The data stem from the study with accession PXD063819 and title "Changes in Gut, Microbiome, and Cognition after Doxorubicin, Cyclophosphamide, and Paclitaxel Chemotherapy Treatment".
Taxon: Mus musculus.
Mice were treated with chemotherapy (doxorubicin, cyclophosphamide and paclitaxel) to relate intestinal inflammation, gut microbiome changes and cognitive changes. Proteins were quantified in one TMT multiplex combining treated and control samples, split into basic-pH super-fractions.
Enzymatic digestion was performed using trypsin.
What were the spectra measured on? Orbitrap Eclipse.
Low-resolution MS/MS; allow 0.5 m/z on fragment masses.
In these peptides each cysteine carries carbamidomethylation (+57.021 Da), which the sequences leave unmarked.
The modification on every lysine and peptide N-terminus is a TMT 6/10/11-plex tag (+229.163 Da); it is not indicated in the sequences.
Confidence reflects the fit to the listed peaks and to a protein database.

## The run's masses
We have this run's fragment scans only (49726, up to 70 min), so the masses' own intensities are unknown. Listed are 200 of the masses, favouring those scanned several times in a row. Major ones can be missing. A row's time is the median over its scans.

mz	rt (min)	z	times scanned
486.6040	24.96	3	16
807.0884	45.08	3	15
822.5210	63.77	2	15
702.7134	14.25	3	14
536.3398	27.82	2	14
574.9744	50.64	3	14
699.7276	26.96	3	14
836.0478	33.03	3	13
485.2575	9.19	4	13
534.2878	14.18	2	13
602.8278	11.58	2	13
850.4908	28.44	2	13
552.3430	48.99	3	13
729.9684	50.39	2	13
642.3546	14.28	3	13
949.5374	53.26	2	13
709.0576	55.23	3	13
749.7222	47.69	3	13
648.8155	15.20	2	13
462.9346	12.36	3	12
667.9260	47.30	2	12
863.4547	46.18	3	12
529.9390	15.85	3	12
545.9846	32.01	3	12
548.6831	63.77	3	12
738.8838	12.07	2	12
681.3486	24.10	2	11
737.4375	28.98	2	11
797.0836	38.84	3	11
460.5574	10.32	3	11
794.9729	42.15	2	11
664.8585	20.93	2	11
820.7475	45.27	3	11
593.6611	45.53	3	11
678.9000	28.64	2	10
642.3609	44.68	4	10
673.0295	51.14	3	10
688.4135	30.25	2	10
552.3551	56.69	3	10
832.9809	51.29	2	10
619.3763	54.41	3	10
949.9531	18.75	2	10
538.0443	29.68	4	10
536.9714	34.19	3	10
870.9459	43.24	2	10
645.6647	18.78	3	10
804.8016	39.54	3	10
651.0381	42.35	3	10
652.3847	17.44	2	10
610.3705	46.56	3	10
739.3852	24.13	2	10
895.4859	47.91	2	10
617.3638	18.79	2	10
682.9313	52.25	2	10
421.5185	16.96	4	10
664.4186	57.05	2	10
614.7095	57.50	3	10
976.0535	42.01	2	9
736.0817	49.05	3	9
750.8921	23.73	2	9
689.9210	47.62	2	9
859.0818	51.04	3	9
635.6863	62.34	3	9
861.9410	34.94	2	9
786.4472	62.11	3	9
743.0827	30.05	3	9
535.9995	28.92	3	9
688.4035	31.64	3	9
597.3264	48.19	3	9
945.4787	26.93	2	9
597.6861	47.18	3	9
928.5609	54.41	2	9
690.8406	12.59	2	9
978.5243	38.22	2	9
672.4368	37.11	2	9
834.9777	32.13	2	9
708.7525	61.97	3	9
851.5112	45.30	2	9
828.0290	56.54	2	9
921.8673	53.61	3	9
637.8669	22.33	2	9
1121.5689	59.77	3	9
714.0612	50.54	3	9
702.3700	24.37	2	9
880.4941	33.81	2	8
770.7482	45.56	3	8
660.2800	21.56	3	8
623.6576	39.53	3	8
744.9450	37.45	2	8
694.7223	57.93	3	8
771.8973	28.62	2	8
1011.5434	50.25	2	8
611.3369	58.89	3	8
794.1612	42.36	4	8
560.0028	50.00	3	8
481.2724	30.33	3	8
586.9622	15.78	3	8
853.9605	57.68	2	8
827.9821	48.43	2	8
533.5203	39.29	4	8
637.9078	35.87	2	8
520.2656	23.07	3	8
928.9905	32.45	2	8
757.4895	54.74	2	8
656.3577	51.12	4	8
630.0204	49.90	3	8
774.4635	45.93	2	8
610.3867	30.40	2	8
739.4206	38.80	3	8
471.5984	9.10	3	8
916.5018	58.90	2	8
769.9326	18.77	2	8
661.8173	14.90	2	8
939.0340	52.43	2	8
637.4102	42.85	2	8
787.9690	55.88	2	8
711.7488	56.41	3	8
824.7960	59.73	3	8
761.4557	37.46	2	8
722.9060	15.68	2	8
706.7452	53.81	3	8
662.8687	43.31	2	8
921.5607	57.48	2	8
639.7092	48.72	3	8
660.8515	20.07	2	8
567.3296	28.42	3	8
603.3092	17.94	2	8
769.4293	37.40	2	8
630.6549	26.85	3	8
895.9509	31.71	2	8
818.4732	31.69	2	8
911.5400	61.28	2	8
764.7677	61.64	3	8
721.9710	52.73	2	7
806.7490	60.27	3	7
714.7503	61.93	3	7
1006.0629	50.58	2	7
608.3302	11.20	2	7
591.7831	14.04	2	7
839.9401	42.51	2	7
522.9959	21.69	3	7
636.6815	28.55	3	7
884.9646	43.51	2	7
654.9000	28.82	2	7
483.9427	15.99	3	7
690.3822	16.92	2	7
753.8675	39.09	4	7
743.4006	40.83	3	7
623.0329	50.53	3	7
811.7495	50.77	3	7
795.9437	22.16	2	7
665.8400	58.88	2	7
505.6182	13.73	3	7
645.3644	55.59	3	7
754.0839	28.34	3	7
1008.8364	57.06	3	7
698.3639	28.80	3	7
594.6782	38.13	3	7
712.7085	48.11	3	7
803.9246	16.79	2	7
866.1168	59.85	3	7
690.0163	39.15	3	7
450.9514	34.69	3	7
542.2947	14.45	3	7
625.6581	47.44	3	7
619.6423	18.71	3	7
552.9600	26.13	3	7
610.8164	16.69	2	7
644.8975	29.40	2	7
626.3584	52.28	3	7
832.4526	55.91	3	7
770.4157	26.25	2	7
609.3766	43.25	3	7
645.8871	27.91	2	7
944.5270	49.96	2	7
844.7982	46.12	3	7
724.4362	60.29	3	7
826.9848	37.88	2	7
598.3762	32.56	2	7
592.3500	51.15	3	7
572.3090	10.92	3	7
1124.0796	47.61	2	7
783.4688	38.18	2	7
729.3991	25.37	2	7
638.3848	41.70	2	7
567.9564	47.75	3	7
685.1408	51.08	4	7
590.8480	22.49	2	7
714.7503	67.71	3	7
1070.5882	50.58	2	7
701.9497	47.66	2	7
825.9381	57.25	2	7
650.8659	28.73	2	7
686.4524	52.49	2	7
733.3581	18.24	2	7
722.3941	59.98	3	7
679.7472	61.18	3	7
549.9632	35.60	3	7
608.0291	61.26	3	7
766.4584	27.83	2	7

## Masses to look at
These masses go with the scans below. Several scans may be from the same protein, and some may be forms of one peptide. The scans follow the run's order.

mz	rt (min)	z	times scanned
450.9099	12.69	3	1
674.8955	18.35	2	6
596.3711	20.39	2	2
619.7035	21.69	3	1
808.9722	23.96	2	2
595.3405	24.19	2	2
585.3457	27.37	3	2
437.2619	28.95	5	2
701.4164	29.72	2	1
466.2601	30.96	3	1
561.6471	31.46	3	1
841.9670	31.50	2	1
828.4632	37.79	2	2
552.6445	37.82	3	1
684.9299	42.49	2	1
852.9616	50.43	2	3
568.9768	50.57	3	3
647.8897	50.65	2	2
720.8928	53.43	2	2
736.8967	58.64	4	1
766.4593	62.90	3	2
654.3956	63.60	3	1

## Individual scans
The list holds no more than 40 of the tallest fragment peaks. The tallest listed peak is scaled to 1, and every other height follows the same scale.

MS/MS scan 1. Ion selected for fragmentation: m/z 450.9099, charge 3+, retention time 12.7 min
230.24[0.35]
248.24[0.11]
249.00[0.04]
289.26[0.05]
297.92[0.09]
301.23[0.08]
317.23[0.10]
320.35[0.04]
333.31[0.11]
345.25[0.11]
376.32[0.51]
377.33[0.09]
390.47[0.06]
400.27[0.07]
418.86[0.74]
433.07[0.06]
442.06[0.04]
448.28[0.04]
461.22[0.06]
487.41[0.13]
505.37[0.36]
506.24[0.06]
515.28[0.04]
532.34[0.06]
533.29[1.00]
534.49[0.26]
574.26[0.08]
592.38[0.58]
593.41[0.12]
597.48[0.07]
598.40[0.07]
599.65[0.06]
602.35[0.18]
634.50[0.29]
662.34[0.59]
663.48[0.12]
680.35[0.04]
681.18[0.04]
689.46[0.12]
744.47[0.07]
Annotation: 376.32 (y1), 505.37 (y2), 592.38 (y3), 689.46 (y4), 345.25 (y4++), 317.23 (b1), 533.29 (b3), 662.34 (b4), 487.41 (y2-H2O), 400.27 (b2-H2O), 515.28 (b3-H2O), 289.26 (a1), 377.33 (y1 13C), 506.24 (y2 13C), 534.49 (b3 13C), 593.41 (y3 13C), 663.48 (b4 13C)
Match: STDEPSEK
ID confidence: 0.99
Other possibilities: none found

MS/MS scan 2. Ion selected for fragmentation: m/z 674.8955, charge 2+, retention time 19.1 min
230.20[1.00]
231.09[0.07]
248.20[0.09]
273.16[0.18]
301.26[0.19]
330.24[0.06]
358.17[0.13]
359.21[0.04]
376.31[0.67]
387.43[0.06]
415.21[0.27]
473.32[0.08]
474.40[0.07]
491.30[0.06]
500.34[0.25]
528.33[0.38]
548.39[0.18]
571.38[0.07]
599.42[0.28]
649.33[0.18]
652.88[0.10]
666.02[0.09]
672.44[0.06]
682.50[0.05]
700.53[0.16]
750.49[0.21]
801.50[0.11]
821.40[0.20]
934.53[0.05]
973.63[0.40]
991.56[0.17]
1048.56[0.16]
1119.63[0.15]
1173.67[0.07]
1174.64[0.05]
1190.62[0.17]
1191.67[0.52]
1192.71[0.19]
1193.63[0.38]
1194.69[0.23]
Annotation: 376.31 (y1), 491.30 (y2), 548.39 (y3), 649.33 (y4), 750.49 (y5), 821.40 (y6), 934.53 (y7), 991.56 (y8), 1048.56 (y9), 301.26 (b1), 358.17 (b2), 415.21 (b3), 528.33 (b4), 599.42 (b5), 700.53 (b6), 801.50 (b7), 973.63 (b9), 473.32 (y2-H2O), 682.50 (b6-H2O), 273.16 (a1), 330.24 (a2), 387.43 (a3), 500.34 (a4), 571.38 (a5), 672.44 (a6), 666.02 (p-H2O++)
Match: AGGLATTGDK
ID confidence: 0.99
Other possibilities: none found

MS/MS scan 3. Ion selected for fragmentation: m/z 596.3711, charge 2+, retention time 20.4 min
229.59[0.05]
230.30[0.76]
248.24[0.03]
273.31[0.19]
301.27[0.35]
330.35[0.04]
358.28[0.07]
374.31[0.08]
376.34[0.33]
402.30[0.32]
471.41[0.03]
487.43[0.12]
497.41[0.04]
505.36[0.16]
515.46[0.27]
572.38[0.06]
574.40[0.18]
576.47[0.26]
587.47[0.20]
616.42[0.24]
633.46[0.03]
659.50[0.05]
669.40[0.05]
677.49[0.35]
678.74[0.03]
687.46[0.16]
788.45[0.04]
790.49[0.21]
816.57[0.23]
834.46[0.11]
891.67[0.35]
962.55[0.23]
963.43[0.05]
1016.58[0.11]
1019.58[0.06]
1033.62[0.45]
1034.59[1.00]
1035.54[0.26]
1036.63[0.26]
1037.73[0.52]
Annotation: 376.34 (y1), 505.36 (y2), 576.47 (y3), 677.49 (y4), 790.49 (y5), 891.67 (y6), 301.27 (b1), 402.30 (b2), 515.46 (b3), 616.42 (b4), 687.46 (b5), 816.57 (b6), 358.28 (y1-H2O), 330.35 (y4-H2O++), 497.41 (b3-H2O), 669.40 (b5-H2O), 273.31 (a1), 374.31 (a2), 487.43 (a3), 788.45 (a6), 587.47 (p-H2O++)
Match: ATLTAEK
ID confidence: 0.99
Other possibilities: none found

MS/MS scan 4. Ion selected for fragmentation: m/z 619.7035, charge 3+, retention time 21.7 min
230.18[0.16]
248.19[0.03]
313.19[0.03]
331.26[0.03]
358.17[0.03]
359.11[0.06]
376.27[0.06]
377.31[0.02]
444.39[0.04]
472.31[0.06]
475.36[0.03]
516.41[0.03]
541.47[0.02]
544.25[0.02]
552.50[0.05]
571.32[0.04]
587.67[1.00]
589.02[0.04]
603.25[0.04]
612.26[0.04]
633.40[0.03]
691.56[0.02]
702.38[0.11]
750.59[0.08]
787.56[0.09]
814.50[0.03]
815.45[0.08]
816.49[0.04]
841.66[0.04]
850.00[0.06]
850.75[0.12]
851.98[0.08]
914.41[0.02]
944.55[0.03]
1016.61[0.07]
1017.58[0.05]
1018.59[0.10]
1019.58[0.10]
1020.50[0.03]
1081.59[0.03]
Annotation: 376.27 (y1), 475.36 (y2), 633.40 (y4), 787.56 (y6), 472.31 (y7++), 750.59 (y13++), 358.17 (b1), 702.38 (b5), 815.45 (b6), 914.41 (b7), 816.49 (b6 13C)
Match: QSGAELVRPGASVK
ID confidence: 0.99
Other possibilities: none found

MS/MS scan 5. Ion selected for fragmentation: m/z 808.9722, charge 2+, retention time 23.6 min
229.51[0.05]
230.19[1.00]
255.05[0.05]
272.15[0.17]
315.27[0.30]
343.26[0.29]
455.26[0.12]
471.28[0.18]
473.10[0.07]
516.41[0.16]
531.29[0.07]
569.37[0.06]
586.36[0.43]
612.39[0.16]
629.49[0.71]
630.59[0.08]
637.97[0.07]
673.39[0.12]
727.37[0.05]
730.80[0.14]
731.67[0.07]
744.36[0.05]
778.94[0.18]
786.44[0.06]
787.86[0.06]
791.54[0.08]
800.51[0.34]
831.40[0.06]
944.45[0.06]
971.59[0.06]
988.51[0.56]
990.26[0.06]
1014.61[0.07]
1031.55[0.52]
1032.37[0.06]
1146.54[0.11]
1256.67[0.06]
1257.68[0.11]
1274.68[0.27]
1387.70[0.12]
Annotation: 272.15 (y2), 629.49 (y3), 744.36 (y4), 831.40 (y5), 944.45 (y6), 1031.55 (y7), 516.41 (y7++), 1146.54 (y8), 1274.68 (y9), 637.97 (y9++), 343.26 (b1), 471.28 (b2), 586.36 (b3), 673.39 (b4), 786.44 (b5), 988.51 (b7), 255.05 (y2-NH3), 612.39 (y3-NH3), 727.37 (y4-NH3), 1014.61 (y7-NH3), 1256.67 (y9-H2O), 1257.68 (y9-NH3), 569.37 (b3-NH3), 971.59 (b7-NH3), 315.27 (a1), 630.59 (y3 13C), 1032.37 (y7 13C)
Match: IQDSLSDKPR
ID confidence: 0.99
Other possibilities: none found

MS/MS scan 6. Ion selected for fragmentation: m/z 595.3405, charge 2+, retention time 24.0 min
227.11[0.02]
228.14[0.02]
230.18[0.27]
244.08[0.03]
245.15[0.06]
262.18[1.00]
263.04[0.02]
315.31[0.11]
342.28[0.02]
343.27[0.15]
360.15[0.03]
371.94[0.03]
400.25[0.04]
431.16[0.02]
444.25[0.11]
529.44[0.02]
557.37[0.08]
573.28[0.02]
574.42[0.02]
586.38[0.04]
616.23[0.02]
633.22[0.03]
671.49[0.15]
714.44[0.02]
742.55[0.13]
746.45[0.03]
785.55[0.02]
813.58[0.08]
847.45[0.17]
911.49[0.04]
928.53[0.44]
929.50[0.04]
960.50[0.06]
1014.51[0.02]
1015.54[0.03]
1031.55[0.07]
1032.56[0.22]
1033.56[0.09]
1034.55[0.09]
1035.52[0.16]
Annotation: 262.18 (y2), 633.22 (y6), 746.45 (y7), 847.45 (y8), 343.27 (b1), 444.25 (b2), 557.37 (b3), 671.49 (b4), 742.55 (b5), 813.58 (b6), 928.53 (b7), 1015.54 (b8), 244.08 (y2-H2O), 245.15 (y2-NH3), 360.15 (y3-NH3), 911.49 (b7-NH3), 315.31 (a1), 529.44 (a3), 714.44 (a5), 586.38 (p-H2O++), 929.50 (b7 13C)
Match: ITLNAADSR
ID confidence: 0.99
Other possibilities: none found

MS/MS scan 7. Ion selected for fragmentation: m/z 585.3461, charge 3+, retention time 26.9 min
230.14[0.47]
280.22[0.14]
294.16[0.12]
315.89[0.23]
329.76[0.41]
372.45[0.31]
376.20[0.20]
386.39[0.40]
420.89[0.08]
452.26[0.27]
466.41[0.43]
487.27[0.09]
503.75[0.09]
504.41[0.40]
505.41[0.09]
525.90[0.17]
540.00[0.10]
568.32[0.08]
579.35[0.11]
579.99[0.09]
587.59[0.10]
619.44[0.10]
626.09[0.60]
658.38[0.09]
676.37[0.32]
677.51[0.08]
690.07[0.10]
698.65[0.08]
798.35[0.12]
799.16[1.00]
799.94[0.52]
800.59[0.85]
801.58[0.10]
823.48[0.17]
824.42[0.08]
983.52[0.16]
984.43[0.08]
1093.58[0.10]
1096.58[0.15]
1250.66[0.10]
Annotation: 376.20 (y1), 504.41 (y2), 619.44 (y3), 676.37 (y4), 823.48 (y5), 983.52 (y6), 1096.58 (y7), 587.59 (b1), 294.16 (b1++), 329.76 (b2++), 386.39 (b3++), 466.41 (b4++), 568.32 (b6++), 1250.66 (b7), 626.09 (b7++), 690.07 (b8++), 487.27 (y2-NH3), 540.00 (b5++ or y7-H2O++), 658.38 (y4-H2O or b2), 579.35 (p-H2O+++), 505.41 (y2 13C), 677.51 (y4 13C), 824.42 (y5 13C), 984.43 (y6 13C)
Match: KALCFGDQK
ID confidence: 0.99
Other possibilities: none found

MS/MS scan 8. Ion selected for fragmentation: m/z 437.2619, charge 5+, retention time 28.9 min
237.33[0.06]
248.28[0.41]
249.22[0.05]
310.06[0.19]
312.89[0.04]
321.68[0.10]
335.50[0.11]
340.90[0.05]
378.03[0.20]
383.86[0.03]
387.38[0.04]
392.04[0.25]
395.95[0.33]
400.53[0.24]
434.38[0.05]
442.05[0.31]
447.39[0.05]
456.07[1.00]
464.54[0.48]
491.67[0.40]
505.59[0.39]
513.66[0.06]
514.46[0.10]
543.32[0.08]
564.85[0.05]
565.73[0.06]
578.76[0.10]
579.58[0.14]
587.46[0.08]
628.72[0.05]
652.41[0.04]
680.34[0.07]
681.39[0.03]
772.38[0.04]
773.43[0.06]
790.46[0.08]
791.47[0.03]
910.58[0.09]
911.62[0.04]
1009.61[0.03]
Annotation: 790.46 (y6), 395.95 (y6++), 464.54 (y7++), 578.76 (b9++), 628.72 (b10++), 772.38 (y6-H2O), 773.43 (y6-NH3), 910.58 (y7-NH3), 1009.61 (y8-NH3), 791.47 (y6 13C), 911.62 (y7-NH3 13C)
Match: ITTIIALSNVHM(ox)GRVRR
ID confidence: 0.90
Other possibilities: none found

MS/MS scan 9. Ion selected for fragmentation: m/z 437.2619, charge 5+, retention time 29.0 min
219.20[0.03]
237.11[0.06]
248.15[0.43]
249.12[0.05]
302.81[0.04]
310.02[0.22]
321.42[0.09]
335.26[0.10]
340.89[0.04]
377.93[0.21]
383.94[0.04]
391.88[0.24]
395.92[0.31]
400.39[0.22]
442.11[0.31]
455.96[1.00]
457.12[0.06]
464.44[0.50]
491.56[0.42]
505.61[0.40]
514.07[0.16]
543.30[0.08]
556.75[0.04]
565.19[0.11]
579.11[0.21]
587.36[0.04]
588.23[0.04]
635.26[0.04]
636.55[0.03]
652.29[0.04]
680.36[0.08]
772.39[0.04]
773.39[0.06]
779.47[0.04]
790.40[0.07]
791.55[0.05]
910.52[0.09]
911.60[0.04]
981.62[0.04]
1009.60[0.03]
The same precursor as scan 8 and at about the same time. The peaks in common include that scan's b9++, y6, y6++ and y7++.
Annotation: 790.40 (y6), 395.92 (y6++), 464.44 (y7++), 514.07 (y8++), 579.11 (b9++), 772.39 (y6-H2O), 773.39 (y6-NH3), 910.52 (y7-NH3), 1009.60 (y8-NH3), 911.60 (y7-NH3 13C)
Match: ITTIIALSNVHM(ox)GRVRR
ID confidence: 0.60
Other possibilities: another sequence or form - 0.40

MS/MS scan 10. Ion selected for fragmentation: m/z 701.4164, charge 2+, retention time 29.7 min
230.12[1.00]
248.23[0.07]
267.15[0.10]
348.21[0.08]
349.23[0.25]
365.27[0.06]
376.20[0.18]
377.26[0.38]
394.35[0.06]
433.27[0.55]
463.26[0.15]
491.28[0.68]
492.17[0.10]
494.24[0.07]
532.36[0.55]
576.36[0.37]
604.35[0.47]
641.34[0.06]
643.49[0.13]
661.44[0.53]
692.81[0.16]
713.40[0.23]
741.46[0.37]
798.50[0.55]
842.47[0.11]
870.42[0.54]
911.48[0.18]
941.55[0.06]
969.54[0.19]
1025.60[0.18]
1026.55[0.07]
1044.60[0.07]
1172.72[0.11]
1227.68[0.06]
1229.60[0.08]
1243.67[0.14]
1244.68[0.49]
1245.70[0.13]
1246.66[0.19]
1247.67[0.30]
Annotation: 376.20 (y1), 433.27 (y2), 532.36 (y3), 661.44 (y4), 798.50 (y5), 911.48 (y6), 1025.60 (y7), 377.26 (b1), 491.28 (b2), 604.35 (b3), 741.46 (b4), 870.42 (b5), 969.54 (b6), 1026.55 (b7), 643.49 (y4-H2O), 349.23 (a1), 463.26 (a2), 576.36 (a3), 713.40 (a4), 842.47 (a5), 941.55 (a6), 492.17 (b2 13C)
Match: FNLHEVGK
ID confidence: 0.99
Other possibilities: none found

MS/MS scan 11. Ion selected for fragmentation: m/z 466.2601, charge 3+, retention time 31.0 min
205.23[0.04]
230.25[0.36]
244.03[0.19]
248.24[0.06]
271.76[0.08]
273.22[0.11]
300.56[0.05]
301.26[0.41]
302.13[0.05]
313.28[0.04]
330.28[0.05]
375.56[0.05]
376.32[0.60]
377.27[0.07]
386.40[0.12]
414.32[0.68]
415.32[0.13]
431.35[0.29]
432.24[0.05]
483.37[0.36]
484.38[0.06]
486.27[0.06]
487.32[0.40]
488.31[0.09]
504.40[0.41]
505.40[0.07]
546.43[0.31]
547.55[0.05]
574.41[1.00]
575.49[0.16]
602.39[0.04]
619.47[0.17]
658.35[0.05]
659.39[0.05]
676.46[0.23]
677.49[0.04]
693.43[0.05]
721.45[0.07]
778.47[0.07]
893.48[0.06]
Against scan 7, this peptide measures about 357.26 Da lighter. Shared peaks include scan 7's y1, y2, y3 and y4. Shifted by that mass: that scan's b7 to 893.48 (b6 here).
Annotation: 376.32 (y1), 504.40 (y2), 619.47 (y3), 676.46 (y4), 301.26 (b1), 414.32 (b2), 574.41 (b3), 721.45 (b4), 778.47 (b5), 893.48 (b6), 487.32 (y2-NH3), 602.39 (y3-NH3), 273.22 (a1), 386.40 (a2), 546.43 (a3), 377.27 (y1 13C), 415.32 (b2 13C), 488.31 (y2-NH3 13C), 505.40 (y2 13C), 575.49 (b3 13C), 677.49 (y4 13C)
Match: ALCFGDQK
ID confidence: 0.99
Other possibilities: none found

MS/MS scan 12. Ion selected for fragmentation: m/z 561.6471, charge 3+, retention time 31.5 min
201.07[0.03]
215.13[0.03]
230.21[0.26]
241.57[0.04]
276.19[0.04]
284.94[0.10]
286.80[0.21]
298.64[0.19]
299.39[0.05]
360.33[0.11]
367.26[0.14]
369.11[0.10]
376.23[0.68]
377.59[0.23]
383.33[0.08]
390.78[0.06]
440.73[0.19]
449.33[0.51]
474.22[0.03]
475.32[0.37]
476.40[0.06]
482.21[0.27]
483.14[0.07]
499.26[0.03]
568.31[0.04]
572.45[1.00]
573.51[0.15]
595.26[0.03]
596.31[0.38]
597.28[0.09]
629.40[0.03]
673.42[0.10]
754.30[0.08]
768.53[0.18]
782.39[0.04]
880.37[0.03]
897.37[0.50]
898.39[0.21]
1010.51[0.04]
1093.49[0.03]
Annotation: 376.23 (y1), 475.32 (y2), 572.45 (y3), 286.80 (y3++), 673.42 (y4), 367.26 (b1), 482.21 (b2), 241.57 (b2++), 596.31 (b3), 298.64 (b3++), 782.39 (b4), 897.37 (b5), 449.33 (b5++), 1010.51 (b6), 768.53 (y5-H2O), 880.37 (b5-NH3), 1093.49 (b7-H2O), 568.31 (a3), 754.30 (a4), 476.40 (y2 13C), 483.14 (b2 13C), 573.51 (y3 13C), 597.28 (b3 13C), 898.39 (b5 13C)
Match: HDNWDLTPVK
ID confidence: 0.99
Other possibilities: none found

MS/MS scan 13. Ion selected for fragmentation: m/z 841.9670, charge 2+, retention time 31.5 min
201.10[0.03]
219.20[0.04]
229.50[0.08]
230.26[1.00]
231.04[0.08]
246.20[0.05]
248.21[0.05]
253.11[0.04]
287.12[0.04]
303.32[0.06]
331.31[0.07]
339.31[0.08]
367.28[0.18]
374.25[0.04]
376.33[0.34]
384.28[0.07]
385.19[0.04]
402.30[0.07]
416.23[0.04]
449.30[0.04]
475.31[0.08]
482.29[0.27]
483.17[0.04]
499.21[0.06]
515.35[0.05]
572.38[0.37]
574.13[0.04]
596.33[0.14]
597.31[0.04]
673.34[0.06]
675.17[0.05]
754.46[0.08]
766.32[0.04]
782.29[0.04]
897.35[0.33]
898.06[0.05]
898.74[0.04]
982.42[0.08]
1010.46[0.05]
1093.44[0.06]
The same neutral mass as scan 12, at another charge and at about the same time. Recurring here: that scan's b3, b4, b5, b6, y1, y2, y3 and y4.
Annotation: 376.33 (y1), 475.31 (y2), 572.38 (y3), 673.34 (y4), 367.28 (b1), 482.29 (b2), 596.33 (b3), 782.29 (b4), 897.35 (b5), 1010.46 (b6), 1093.44 (b7-H2O), 339.31 (a1), 754.46 (a4), 982.42 (a6), 483.17 (b2 13C), 597.31 (b3 13C)
Match: HDNWDLTPVK
ID confidence: 0.99
Other possibilities: none found

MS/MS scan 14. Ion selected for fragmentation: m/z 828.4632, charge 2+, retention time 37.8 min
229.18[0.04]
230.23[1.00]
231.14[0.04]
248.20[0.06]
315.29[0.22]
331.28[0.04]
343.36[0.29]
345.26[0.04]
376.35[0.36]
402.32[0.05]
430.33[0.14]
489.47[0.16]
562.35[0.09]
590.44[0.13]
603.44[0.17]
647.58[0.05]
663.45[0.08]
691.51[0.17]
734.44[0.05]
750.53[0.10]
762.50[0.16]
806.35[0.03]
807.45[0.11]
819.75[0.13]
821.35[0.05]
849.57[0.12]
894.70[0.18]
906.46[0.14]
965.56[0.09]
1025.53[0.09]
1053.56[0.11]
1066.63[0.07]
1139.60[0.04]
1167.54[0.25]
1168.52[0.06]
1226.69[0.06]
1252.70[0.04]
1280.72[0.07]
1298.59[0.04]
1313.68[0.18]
Annotation: 376.35 (y1), 489.47 (y2), 603.44 (y3), 750.53 (y4), 807.45 (y5), 894.70 (y6), 965.56 (y7), 1066.63 (y8), 1226.69 (y9), 1313.68 (y10), 343.36 (b1), 430.33 (b2), 590.44 (b3), 691.51 (b4), 762.50 (b5), 849.57 (b6), 906.46 (b7), 1053.56 (b8), 1167.54 (b9), 1280.72 (b10), 315.29 (a1), 402.32 (a2), 562.35 (a3), 663.45 (a4), 734.44 (a5), 1139.60 (a9), 1252.70 (a10), 819.75 (p-H2O++), 1168.52 (b9 13C)
Match: LSCTASGFNIK
ID confidence: 0.99
Other possibilities: none found

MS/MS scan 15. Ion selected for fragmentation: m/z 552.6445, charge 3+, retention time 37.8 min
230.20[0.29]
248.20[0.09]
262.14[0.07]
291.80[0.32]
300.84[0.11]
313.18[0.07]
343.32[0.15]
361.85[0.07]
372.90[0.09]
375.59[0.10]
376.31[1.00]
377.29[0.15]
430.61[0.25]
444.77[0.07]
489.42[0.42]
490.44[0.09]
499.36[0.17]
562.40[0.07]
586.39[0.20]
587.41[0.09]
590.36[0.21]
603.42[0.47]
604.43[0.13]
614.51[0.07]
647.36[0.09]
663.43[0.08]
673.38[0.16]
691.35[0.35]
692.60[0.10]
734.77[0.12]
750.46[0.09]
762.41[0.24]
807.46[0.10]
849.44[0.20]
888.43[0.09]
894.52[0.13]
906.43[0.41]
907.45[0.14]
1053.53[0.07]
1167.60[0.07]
Same neutral mass as scan 14, at another charge and at about the same time. Recurring here: that scan's b8, b9, y1, y2, y3, y4, y5 and y6.
Annotation: 376.31 (y1), 489.42 (y2), 603.42 (y3), 750.46 (y4), 807.46 (y5), 894.52 (y6), 343.32 (b1), 590.36 (b3), 691.35 (b4), 762.41 (b5), 849.44 (b6), 906.43 (b7), 1053.53 (b8), 1167.60 (b9), 586.39 (y3-NH3), 673.38 (b4-H2O), 372.90 (b5-H2O++), 888.43 (b7-H2O), 444.77 (b7-H2O++), 562.40 (a3), 663.43 (a4), 377.29 (y1 13C), 490.44 (y2 13C), 587.41 (y3-NH3 13C), 604.43 (y3 13C), 907.45 (b7 13C)
Match: LSCTASGFNIK
ID confidence: 0.99
Other possibilities: none found

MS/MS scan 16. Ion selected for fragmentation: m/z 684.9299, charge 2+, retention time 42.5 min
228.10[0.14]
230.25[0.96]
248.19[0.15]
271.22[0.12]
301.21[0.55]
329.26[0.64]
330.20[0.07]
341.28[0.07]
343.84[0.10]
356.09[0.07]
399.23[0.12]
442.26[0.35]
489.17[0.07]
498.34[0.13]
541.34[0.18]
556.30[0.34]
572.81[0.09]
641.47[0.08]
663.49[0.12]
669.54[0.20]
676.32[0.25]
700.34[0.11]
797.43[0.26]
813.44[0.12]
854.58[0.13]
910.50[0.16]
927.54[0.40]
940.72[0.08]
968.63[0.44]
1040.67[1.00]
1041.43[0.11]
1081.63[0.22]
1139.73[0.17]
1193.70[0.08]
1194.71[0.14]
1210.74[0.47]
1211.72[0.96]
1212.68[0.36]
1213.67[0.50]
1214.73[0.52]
Annotation: 700.34 (y6), 813.44 (y7), 927.54 (y8), 1040.67 (y9), 329.26 (b1), 442.26 (b2), 556.30 (b3), 669.54 (b4), 797.43 (b5), 854.58 (b6), 968.63 (b7), 1081.63 (b8), 1194.71 (b9), 271.22 (y2-NH3), 498.34 (y4-NH3), 910.50 (y8-NH3), 301.21 (a1), 641.47 (a4)
Match: VLNLQGNLIR
ID confidence: 0.99
Other possibilities: none found

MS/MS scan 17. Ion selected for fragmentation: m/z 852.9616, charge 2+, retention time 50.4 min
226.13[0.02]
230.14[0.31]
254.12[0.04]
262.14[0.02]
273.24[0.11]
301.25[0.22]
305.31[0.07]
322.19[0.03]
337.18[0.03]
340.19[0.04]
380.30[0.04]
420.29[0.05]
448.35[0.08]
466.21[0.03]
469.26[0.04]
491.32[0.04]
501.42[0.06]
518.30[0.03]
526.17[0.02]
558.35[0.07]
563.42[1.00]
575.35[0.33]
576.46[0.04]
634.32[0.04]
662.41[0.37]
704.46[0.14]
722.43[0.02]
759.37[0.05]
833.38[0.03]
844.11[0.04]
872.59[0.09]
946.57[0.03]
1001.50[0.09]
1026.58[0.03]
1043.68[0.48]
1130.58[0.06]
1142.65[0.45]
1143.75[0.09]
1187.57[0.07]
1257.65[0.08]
Annotation: 322.19 (y2), 518.30 (y4), 575.35 (y5), 704.46 (y6), 833.38 (y7), 946.57 (y8), 1043.68 (y9), 1142.65 (y10), 1257.65 (y11), 301.25 (b1), 448.35 (b2), 563.42 (b3), 662.41 (b4), 759.37 (b5), 872.59 (b6), 1001.50 (b7), 1130.58 (b8), 1187.57 (b9), 305.31 (y2-NH3), 558.35 (y5-NH3), 1026.58 (y9-NH3), 273.24 (a1), 420.29 (a2), 634.32 (a4), 844.11 (p-H2O++), 576.46 (y5 13C), 1143.75 (y10 13C)
Match: AFDVPIEEGPVFR
ID confidence: 0.99
Other possibilities: none found

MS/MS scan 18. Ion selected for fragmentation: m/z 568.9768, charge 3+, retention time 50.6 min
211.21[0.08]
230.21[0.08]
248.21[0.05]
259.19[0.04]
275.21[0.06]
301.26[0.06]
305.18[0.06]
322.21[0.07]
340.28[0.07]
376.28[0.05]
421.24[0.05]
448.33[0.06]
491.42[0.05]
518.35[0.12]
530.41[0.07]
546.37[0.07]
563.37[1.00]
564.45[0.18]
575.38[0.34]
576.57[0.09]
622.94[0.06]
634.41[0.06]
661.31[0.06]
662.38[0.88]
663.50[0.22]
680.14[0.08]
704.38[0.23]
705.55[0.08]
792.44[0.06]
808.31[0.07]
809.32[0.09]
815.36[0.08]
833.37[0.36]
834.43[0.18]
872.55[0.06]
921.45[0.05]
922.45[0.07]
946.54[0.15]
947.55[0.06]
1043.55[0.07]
The same neutral mass as scan 17, in a different charge state and at about the same time. The peaks in common include scan 17's b6, y2, y4, y5, y6, y7, y8 and y9.
Annotation: 322.21 (y2), 421.24 (y3), 211.21 (y3++), 518.35 (y4), 575.38 (y5), 704.38 (y6), 833.37 (y7), 946.54 (y8), 1043.55 (y9), 301.26 (b1), 448.33 (b2), 662.38 (b4), 872.55 (b6), 305.18 (y2-NH3), 576.57 (y5 13C), 663.50 (b4 13C), 705.55 (y6 13C), 834.43 (y7 13C), 947.55 (y8 13C)
Match: AFDVPIEEGPVFR
ID confidence: 0.99
Other possibilities: none found

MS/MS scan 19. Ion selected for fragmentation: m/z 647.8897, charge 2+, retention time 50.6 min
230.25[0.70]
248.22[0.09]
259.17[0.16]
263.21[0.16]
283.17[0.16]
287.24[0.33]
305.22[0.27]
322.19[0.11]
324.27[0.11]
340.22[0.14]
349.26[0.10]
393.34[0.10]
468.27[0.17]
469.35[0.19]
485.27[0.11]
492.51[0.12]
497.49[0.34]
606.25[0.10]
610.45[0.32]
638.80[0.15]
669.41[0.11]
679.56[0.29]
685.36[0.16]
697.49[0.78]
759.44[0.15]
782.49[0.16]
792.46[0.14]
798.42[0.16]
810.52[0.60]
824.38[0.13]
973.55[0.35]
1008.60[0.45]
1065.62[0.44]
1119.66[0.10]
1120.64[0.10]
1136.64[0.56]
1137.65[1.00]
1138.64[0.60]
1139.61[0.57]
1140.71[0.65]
Annotation: 322.19 (y2), 485.27 (y3), 685.36 (y5), 798.42 (y6), 1008.60 (y8), 287.24 (b1), 497.49 (b3), 610.45 (b4), 697.49 (b5), 810.52 (b6), 973.55 (b7), 1120.64 (b8), 305.22 (y2-NH3), 468.27 (y3-NH3), 792.46 (b6-H2O), 259.17 (a1), 469.35 (a3), 638.80 (p-H2O++)
Match: GPILSIYFR
ID confidence: 0.99
Other possibilities: none found

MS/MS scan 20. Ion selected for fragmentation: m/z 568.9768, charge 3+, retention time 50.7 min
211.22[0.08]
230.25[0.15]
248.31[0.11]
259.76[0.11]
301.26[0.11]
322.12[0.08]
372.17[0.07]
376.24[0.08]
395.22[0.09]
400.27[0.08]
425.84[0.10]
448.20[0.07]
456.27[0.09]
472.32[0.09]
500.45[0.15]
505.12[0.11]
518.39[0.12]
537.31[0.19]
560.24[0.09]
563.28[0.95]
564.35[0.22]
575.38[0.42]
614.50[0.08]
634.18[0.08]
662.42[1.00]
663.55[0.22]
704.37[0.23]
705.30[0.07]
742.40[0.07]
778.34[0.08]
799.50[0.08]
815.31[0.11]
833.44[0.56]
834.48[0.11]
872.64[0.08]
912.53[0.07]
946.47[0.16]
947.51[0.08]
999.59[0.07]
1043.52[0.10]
Same precursor as scan 18 and at about the same time. Shared peaks include that scan's y2, y3++, y4, y5, y6, y7, y8 and y9.
Annotation: 322.12 (y2), 211.22 (y3++), 518.39 (y4), 259.76 (y4++), 575.38 (y5), 704.37 (y6), 833.44 (y7), 946.47 (y8), 1043.52 (y9), 301.26 (b1), 448.20 (b2), 662.42 (b4), 872.64 (b6), 742.40 (b5-NH3), 663.55 (b4 13C), 705.30 (y6 13C), 834.48 (y7 13C), 947.51 (y8 13C)
Match: AFDVPIEEGPVFR
ID confidence: 0.99
Other possibilities: none found

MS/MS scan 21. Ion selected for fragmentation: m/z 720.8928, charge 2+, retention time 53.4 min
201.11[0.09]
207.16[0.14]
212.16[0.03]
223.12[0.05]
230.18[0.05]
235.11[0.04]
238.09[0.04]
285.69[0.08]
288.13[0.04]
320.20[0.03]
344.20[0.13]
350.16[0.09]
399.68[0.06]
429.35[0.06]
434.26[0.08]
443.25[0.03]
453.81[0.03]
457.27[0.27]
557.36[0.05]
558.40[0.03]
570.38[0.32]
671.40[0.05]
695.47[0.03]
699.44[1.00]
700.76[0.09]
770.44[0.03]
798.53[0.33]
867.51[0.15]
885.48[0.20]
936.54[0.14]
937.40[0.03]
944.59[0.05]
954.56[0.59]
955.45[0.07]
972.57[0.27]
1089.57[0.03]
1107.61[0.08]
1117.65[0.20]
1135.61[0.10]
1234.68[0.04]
Annotation: 207.16 (y2), 344.20 (b1), 457.27 (b2), 570.38 (b3), 699.44 (b4), 798.53 (b5), 885.48 (b6), 972.57 (b7), 1135.61 (b8), 1234.68 (b9), 288.13 (y3-H2O), 867.51 (b6-H2O), 954.56 (b7-H2O), 1117.65 (b8-H2O), 429.35 (a2), 671.40 (a4), 770.44 (a5), 944.59 (a7), 1107.61 (a8)
Match: NLLEVSSYVTS
ID confidence: 0.99
Other possibilities: none found

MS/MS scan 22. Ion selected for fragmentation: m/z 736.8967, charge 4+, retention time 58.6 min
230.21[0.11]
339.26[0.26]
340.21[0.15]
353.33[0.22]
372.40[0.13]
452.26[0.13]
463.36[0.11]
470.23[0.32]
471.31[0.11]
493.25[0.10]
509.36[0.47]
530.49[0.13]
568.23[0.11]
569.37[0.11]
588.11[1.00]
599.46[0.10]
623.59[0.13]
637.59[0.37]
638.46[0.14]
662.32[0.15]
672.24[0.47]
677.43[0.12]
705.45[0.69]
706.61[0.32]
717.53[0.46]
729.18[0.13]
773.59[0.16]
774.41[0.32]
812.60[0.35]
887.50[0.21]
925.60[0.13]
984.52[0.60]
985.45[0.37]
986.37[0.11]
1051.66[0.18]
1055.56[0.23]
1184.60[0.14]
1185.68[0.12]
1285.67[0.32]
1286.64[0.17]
Annotation: 774.41 (y6), 887.50 (y7), 984.52 (y8), 493.25 (y8++), 1055.56 (y9), 1184.60 (y10), 1285.67 (y11), 372.40 (b2), 509.36 (b3), 705.45 (b5), 353.33 (b5++), 530.49 (b9++), 588.11 (b10++), 637.59 (b11++), 717.53 (b12++), 677.43 (a5), 706.61 (b5 13C), 985.45 (y8 13C), 1185.68 (y10 13C), 1286.64 (y11 13C)
Match: AAHPVPGSLDVCLITEAPLEEVIER
ID confidence: 0.99
Other possibilities: none found

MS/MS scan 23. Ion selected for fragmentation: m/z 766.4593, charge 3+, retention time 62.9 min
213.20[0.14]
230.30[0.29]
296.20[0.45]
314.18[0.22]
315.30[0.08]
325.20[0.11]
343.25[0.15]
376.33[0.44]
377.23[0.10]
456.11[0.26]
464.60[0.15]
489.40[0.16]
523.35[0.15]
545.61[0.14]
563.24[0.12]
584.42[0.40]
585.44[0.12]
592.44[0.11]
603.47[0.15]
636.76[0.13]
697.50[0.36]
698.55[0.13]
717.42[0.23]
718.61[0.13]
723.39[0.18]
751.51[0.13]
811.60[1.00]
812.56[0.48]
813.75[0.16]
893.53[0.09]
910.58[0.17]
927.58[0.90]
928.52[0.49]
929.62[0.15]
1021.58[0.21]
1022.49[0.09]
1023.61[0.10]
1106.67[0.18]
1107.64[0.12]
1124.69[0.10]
Annotation: 376.33 (y1), 489.40 (y2), 603.47 (y3), 717.42 (y4), 927.58 (y6), 464.60 (y6++), 343.25 (b1), 584.42 (b3), 697.50 (b4), 811.60 (b5), 1023.61 (b7), 1124.69 (b8), 563.24 (b8++), 636.76 (b9++), 910.58 (y6-NH3), 1106.67 (b8-H2O), 377.23 (y1 13C), 698.55 (b4 13C), 718.61 (y4 13C), 812.56 (b5 13C), 928.52 (y6 13C), 1107.64 (b8-H2O 13C)
Match: ILQLNPDTFVPLNNLK
ID confidence: 0.99
Other possibilities: none found

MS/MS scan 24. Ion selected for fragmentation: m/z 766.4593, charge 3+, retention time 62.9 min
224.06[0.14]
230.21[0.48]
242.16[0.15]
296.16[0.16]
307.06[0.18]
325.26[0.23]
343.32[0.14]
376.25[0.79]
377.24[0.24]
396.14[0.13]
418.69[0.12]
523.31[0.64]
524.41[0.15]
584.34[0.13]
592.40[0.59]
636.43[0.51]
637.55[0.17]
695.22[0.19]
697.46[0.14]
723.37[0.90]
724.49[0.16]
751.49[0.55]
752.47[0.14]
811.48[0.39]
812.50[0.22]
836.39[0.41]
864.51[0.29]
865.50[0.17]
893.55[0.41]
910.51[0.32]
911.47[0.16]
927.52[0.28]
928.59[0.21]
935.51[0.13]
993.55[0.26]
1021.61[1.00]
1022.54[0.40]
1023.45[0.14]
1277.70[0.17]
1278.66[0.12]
The same precursor as scan 23 and at about the same time. Shared peaks include scan 23's b1, b3, b4, b5, b9++, y1 and y6.
Annotation: 376.25 (y1), 927.52 (y6), 695.22 (y10++), 343.32 (b1), 584.34 (b3), 697.46 (b4), 811.48 (b5), 636.43 (b9++), 910.51 (y6-NH3), 377.24 (y1 13C), 911.47 (y6-NH3 13C), 928.59 (y6 13C)
Match: ILQLNPDTFVPLNNLK
ID confidence: 0.99
Other possibilities: none found

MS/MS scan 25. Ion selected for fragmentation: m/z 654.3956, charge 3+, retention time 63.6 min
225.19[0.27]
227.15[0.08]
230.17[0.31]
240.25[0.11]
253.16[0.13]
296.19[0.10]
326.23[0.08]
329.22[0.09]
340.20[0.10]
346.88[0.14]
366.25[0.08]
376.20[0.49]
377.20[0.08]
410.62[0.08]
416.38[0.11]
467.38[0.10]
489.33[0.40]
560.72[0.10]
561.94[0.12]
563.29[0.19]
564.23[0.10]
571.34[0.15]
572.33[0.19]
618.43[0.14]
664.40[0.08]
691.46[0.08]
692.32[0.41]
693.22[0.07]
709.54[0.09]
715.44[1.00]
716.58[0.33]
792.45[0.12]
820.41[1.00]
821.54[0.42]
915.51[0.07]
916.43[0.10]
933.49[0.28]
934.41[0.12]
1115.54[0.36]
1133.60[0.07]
Annotation: 376.20 (y1), 489.33 (y2), 618.43 (y3), 715.44 (y4), 571.34 (y8++), 329.22 (b1), 416.38 (b2), 563.29 (b3), 692.32 (b4), 346.88 (b4++), 820.41 (b5), 410.62 (b5++), 933.49 (b6), 467.38 (b6++), 1133.60 (b8), 916.43 (b6-NH3), 664.40 (a4), 792.45 (a5), 377.20 (y1 13C), 693.22 (b4 13C), 716.58 (y4 13C), 821.54 (b5 13C), 934.41 (b6 13C)
Match: VSFEQILSLPELK
ID confidence: 0.99
Other possibilities: none found

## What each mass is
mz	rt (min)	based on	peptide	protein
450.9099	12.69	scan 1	STDEPSEK	Fbp1
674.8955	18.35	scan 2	AGGLATTGDK	Fbp1
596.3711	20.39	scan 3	ATLTAEK	a variant or close relative of Igh
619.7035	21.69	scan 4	QSGAELVRPGASVK	Igh
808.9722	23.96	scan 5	IQDSLSDKPR	Pon3
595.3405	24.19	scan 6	ITLNAADSR	Lrrc19
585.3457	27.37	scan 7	KALCFGDQK	Glod5
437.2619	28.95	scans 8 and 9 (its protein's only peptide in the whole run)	ITTIIALSNVHM(ox)GRVRR	Cldn34b3 (rests on one peptide)
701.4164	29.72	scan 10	FNLHEVGK	Glod5
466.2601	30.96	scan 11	ALCFGDQK	Glod5
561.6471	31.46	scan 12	HDNWDLTPVK	Pon3
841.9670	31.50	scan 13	HDNWDLTPVK	Pon3
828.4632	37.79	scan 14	LSCTASGFNIK	Igh
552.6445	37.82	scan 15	LSCTASGFNIK	Igh
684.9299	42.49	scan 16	VLNLQGNLIR	Lrrc19
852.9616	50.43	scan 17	AFDVPIEEGPVFR	Glod5
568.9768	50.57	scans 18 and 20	AFDVPIEEGPVFR	Glod5
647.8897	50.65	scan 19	GPILSIYFR	Glod5
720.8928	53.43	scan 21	NLLEVSSYVTS	Glod5
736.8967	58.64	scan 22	AAHPVPGSLDVCLITEAPLEEVIER	Glod5
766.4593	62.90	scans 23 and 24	ILQLNPDTFVPLNNLK	Lrrc19
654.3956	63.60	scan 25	VSFEQILSLPELK	Cib1

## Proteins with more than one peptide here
- Scans 1 and 2: 2 peptides of Fructose-1,6-bisphosphatase 1 (Fbp1, Q9QXD6). These scans cover residues 144-151 and 292-301 of its 338 residues.
- Scans 3, 4, 14 and 15: 3 peptides of Igh protein (Igh, Q505N9) or of its close relatives.
- Scans 5, 12 and 13: 2 peptides of Serum paraoxonase/lactonase 3 (Pon3, Q62087). These scans cover residues 250-259 and 306-315 of its 354 residues.
- Scans 6, 16, 23 and 24: 3 peptides of Leucine-rich repeat-containing protein 19 (Lrrc19, Q8BZT5). These scans cover residues 57-65 and 131-156 of its 364 residues.
- Scans 7, 10, 11, 17, 18, 19, 20, 21 and 22: 7 peptides of Glyoxalase domain-containing protein 5 (Glod5, Q9D8I3). These scans cover residues 59-75, 81-105, 108-120, 125-133 and 138-148 of its 148 residues.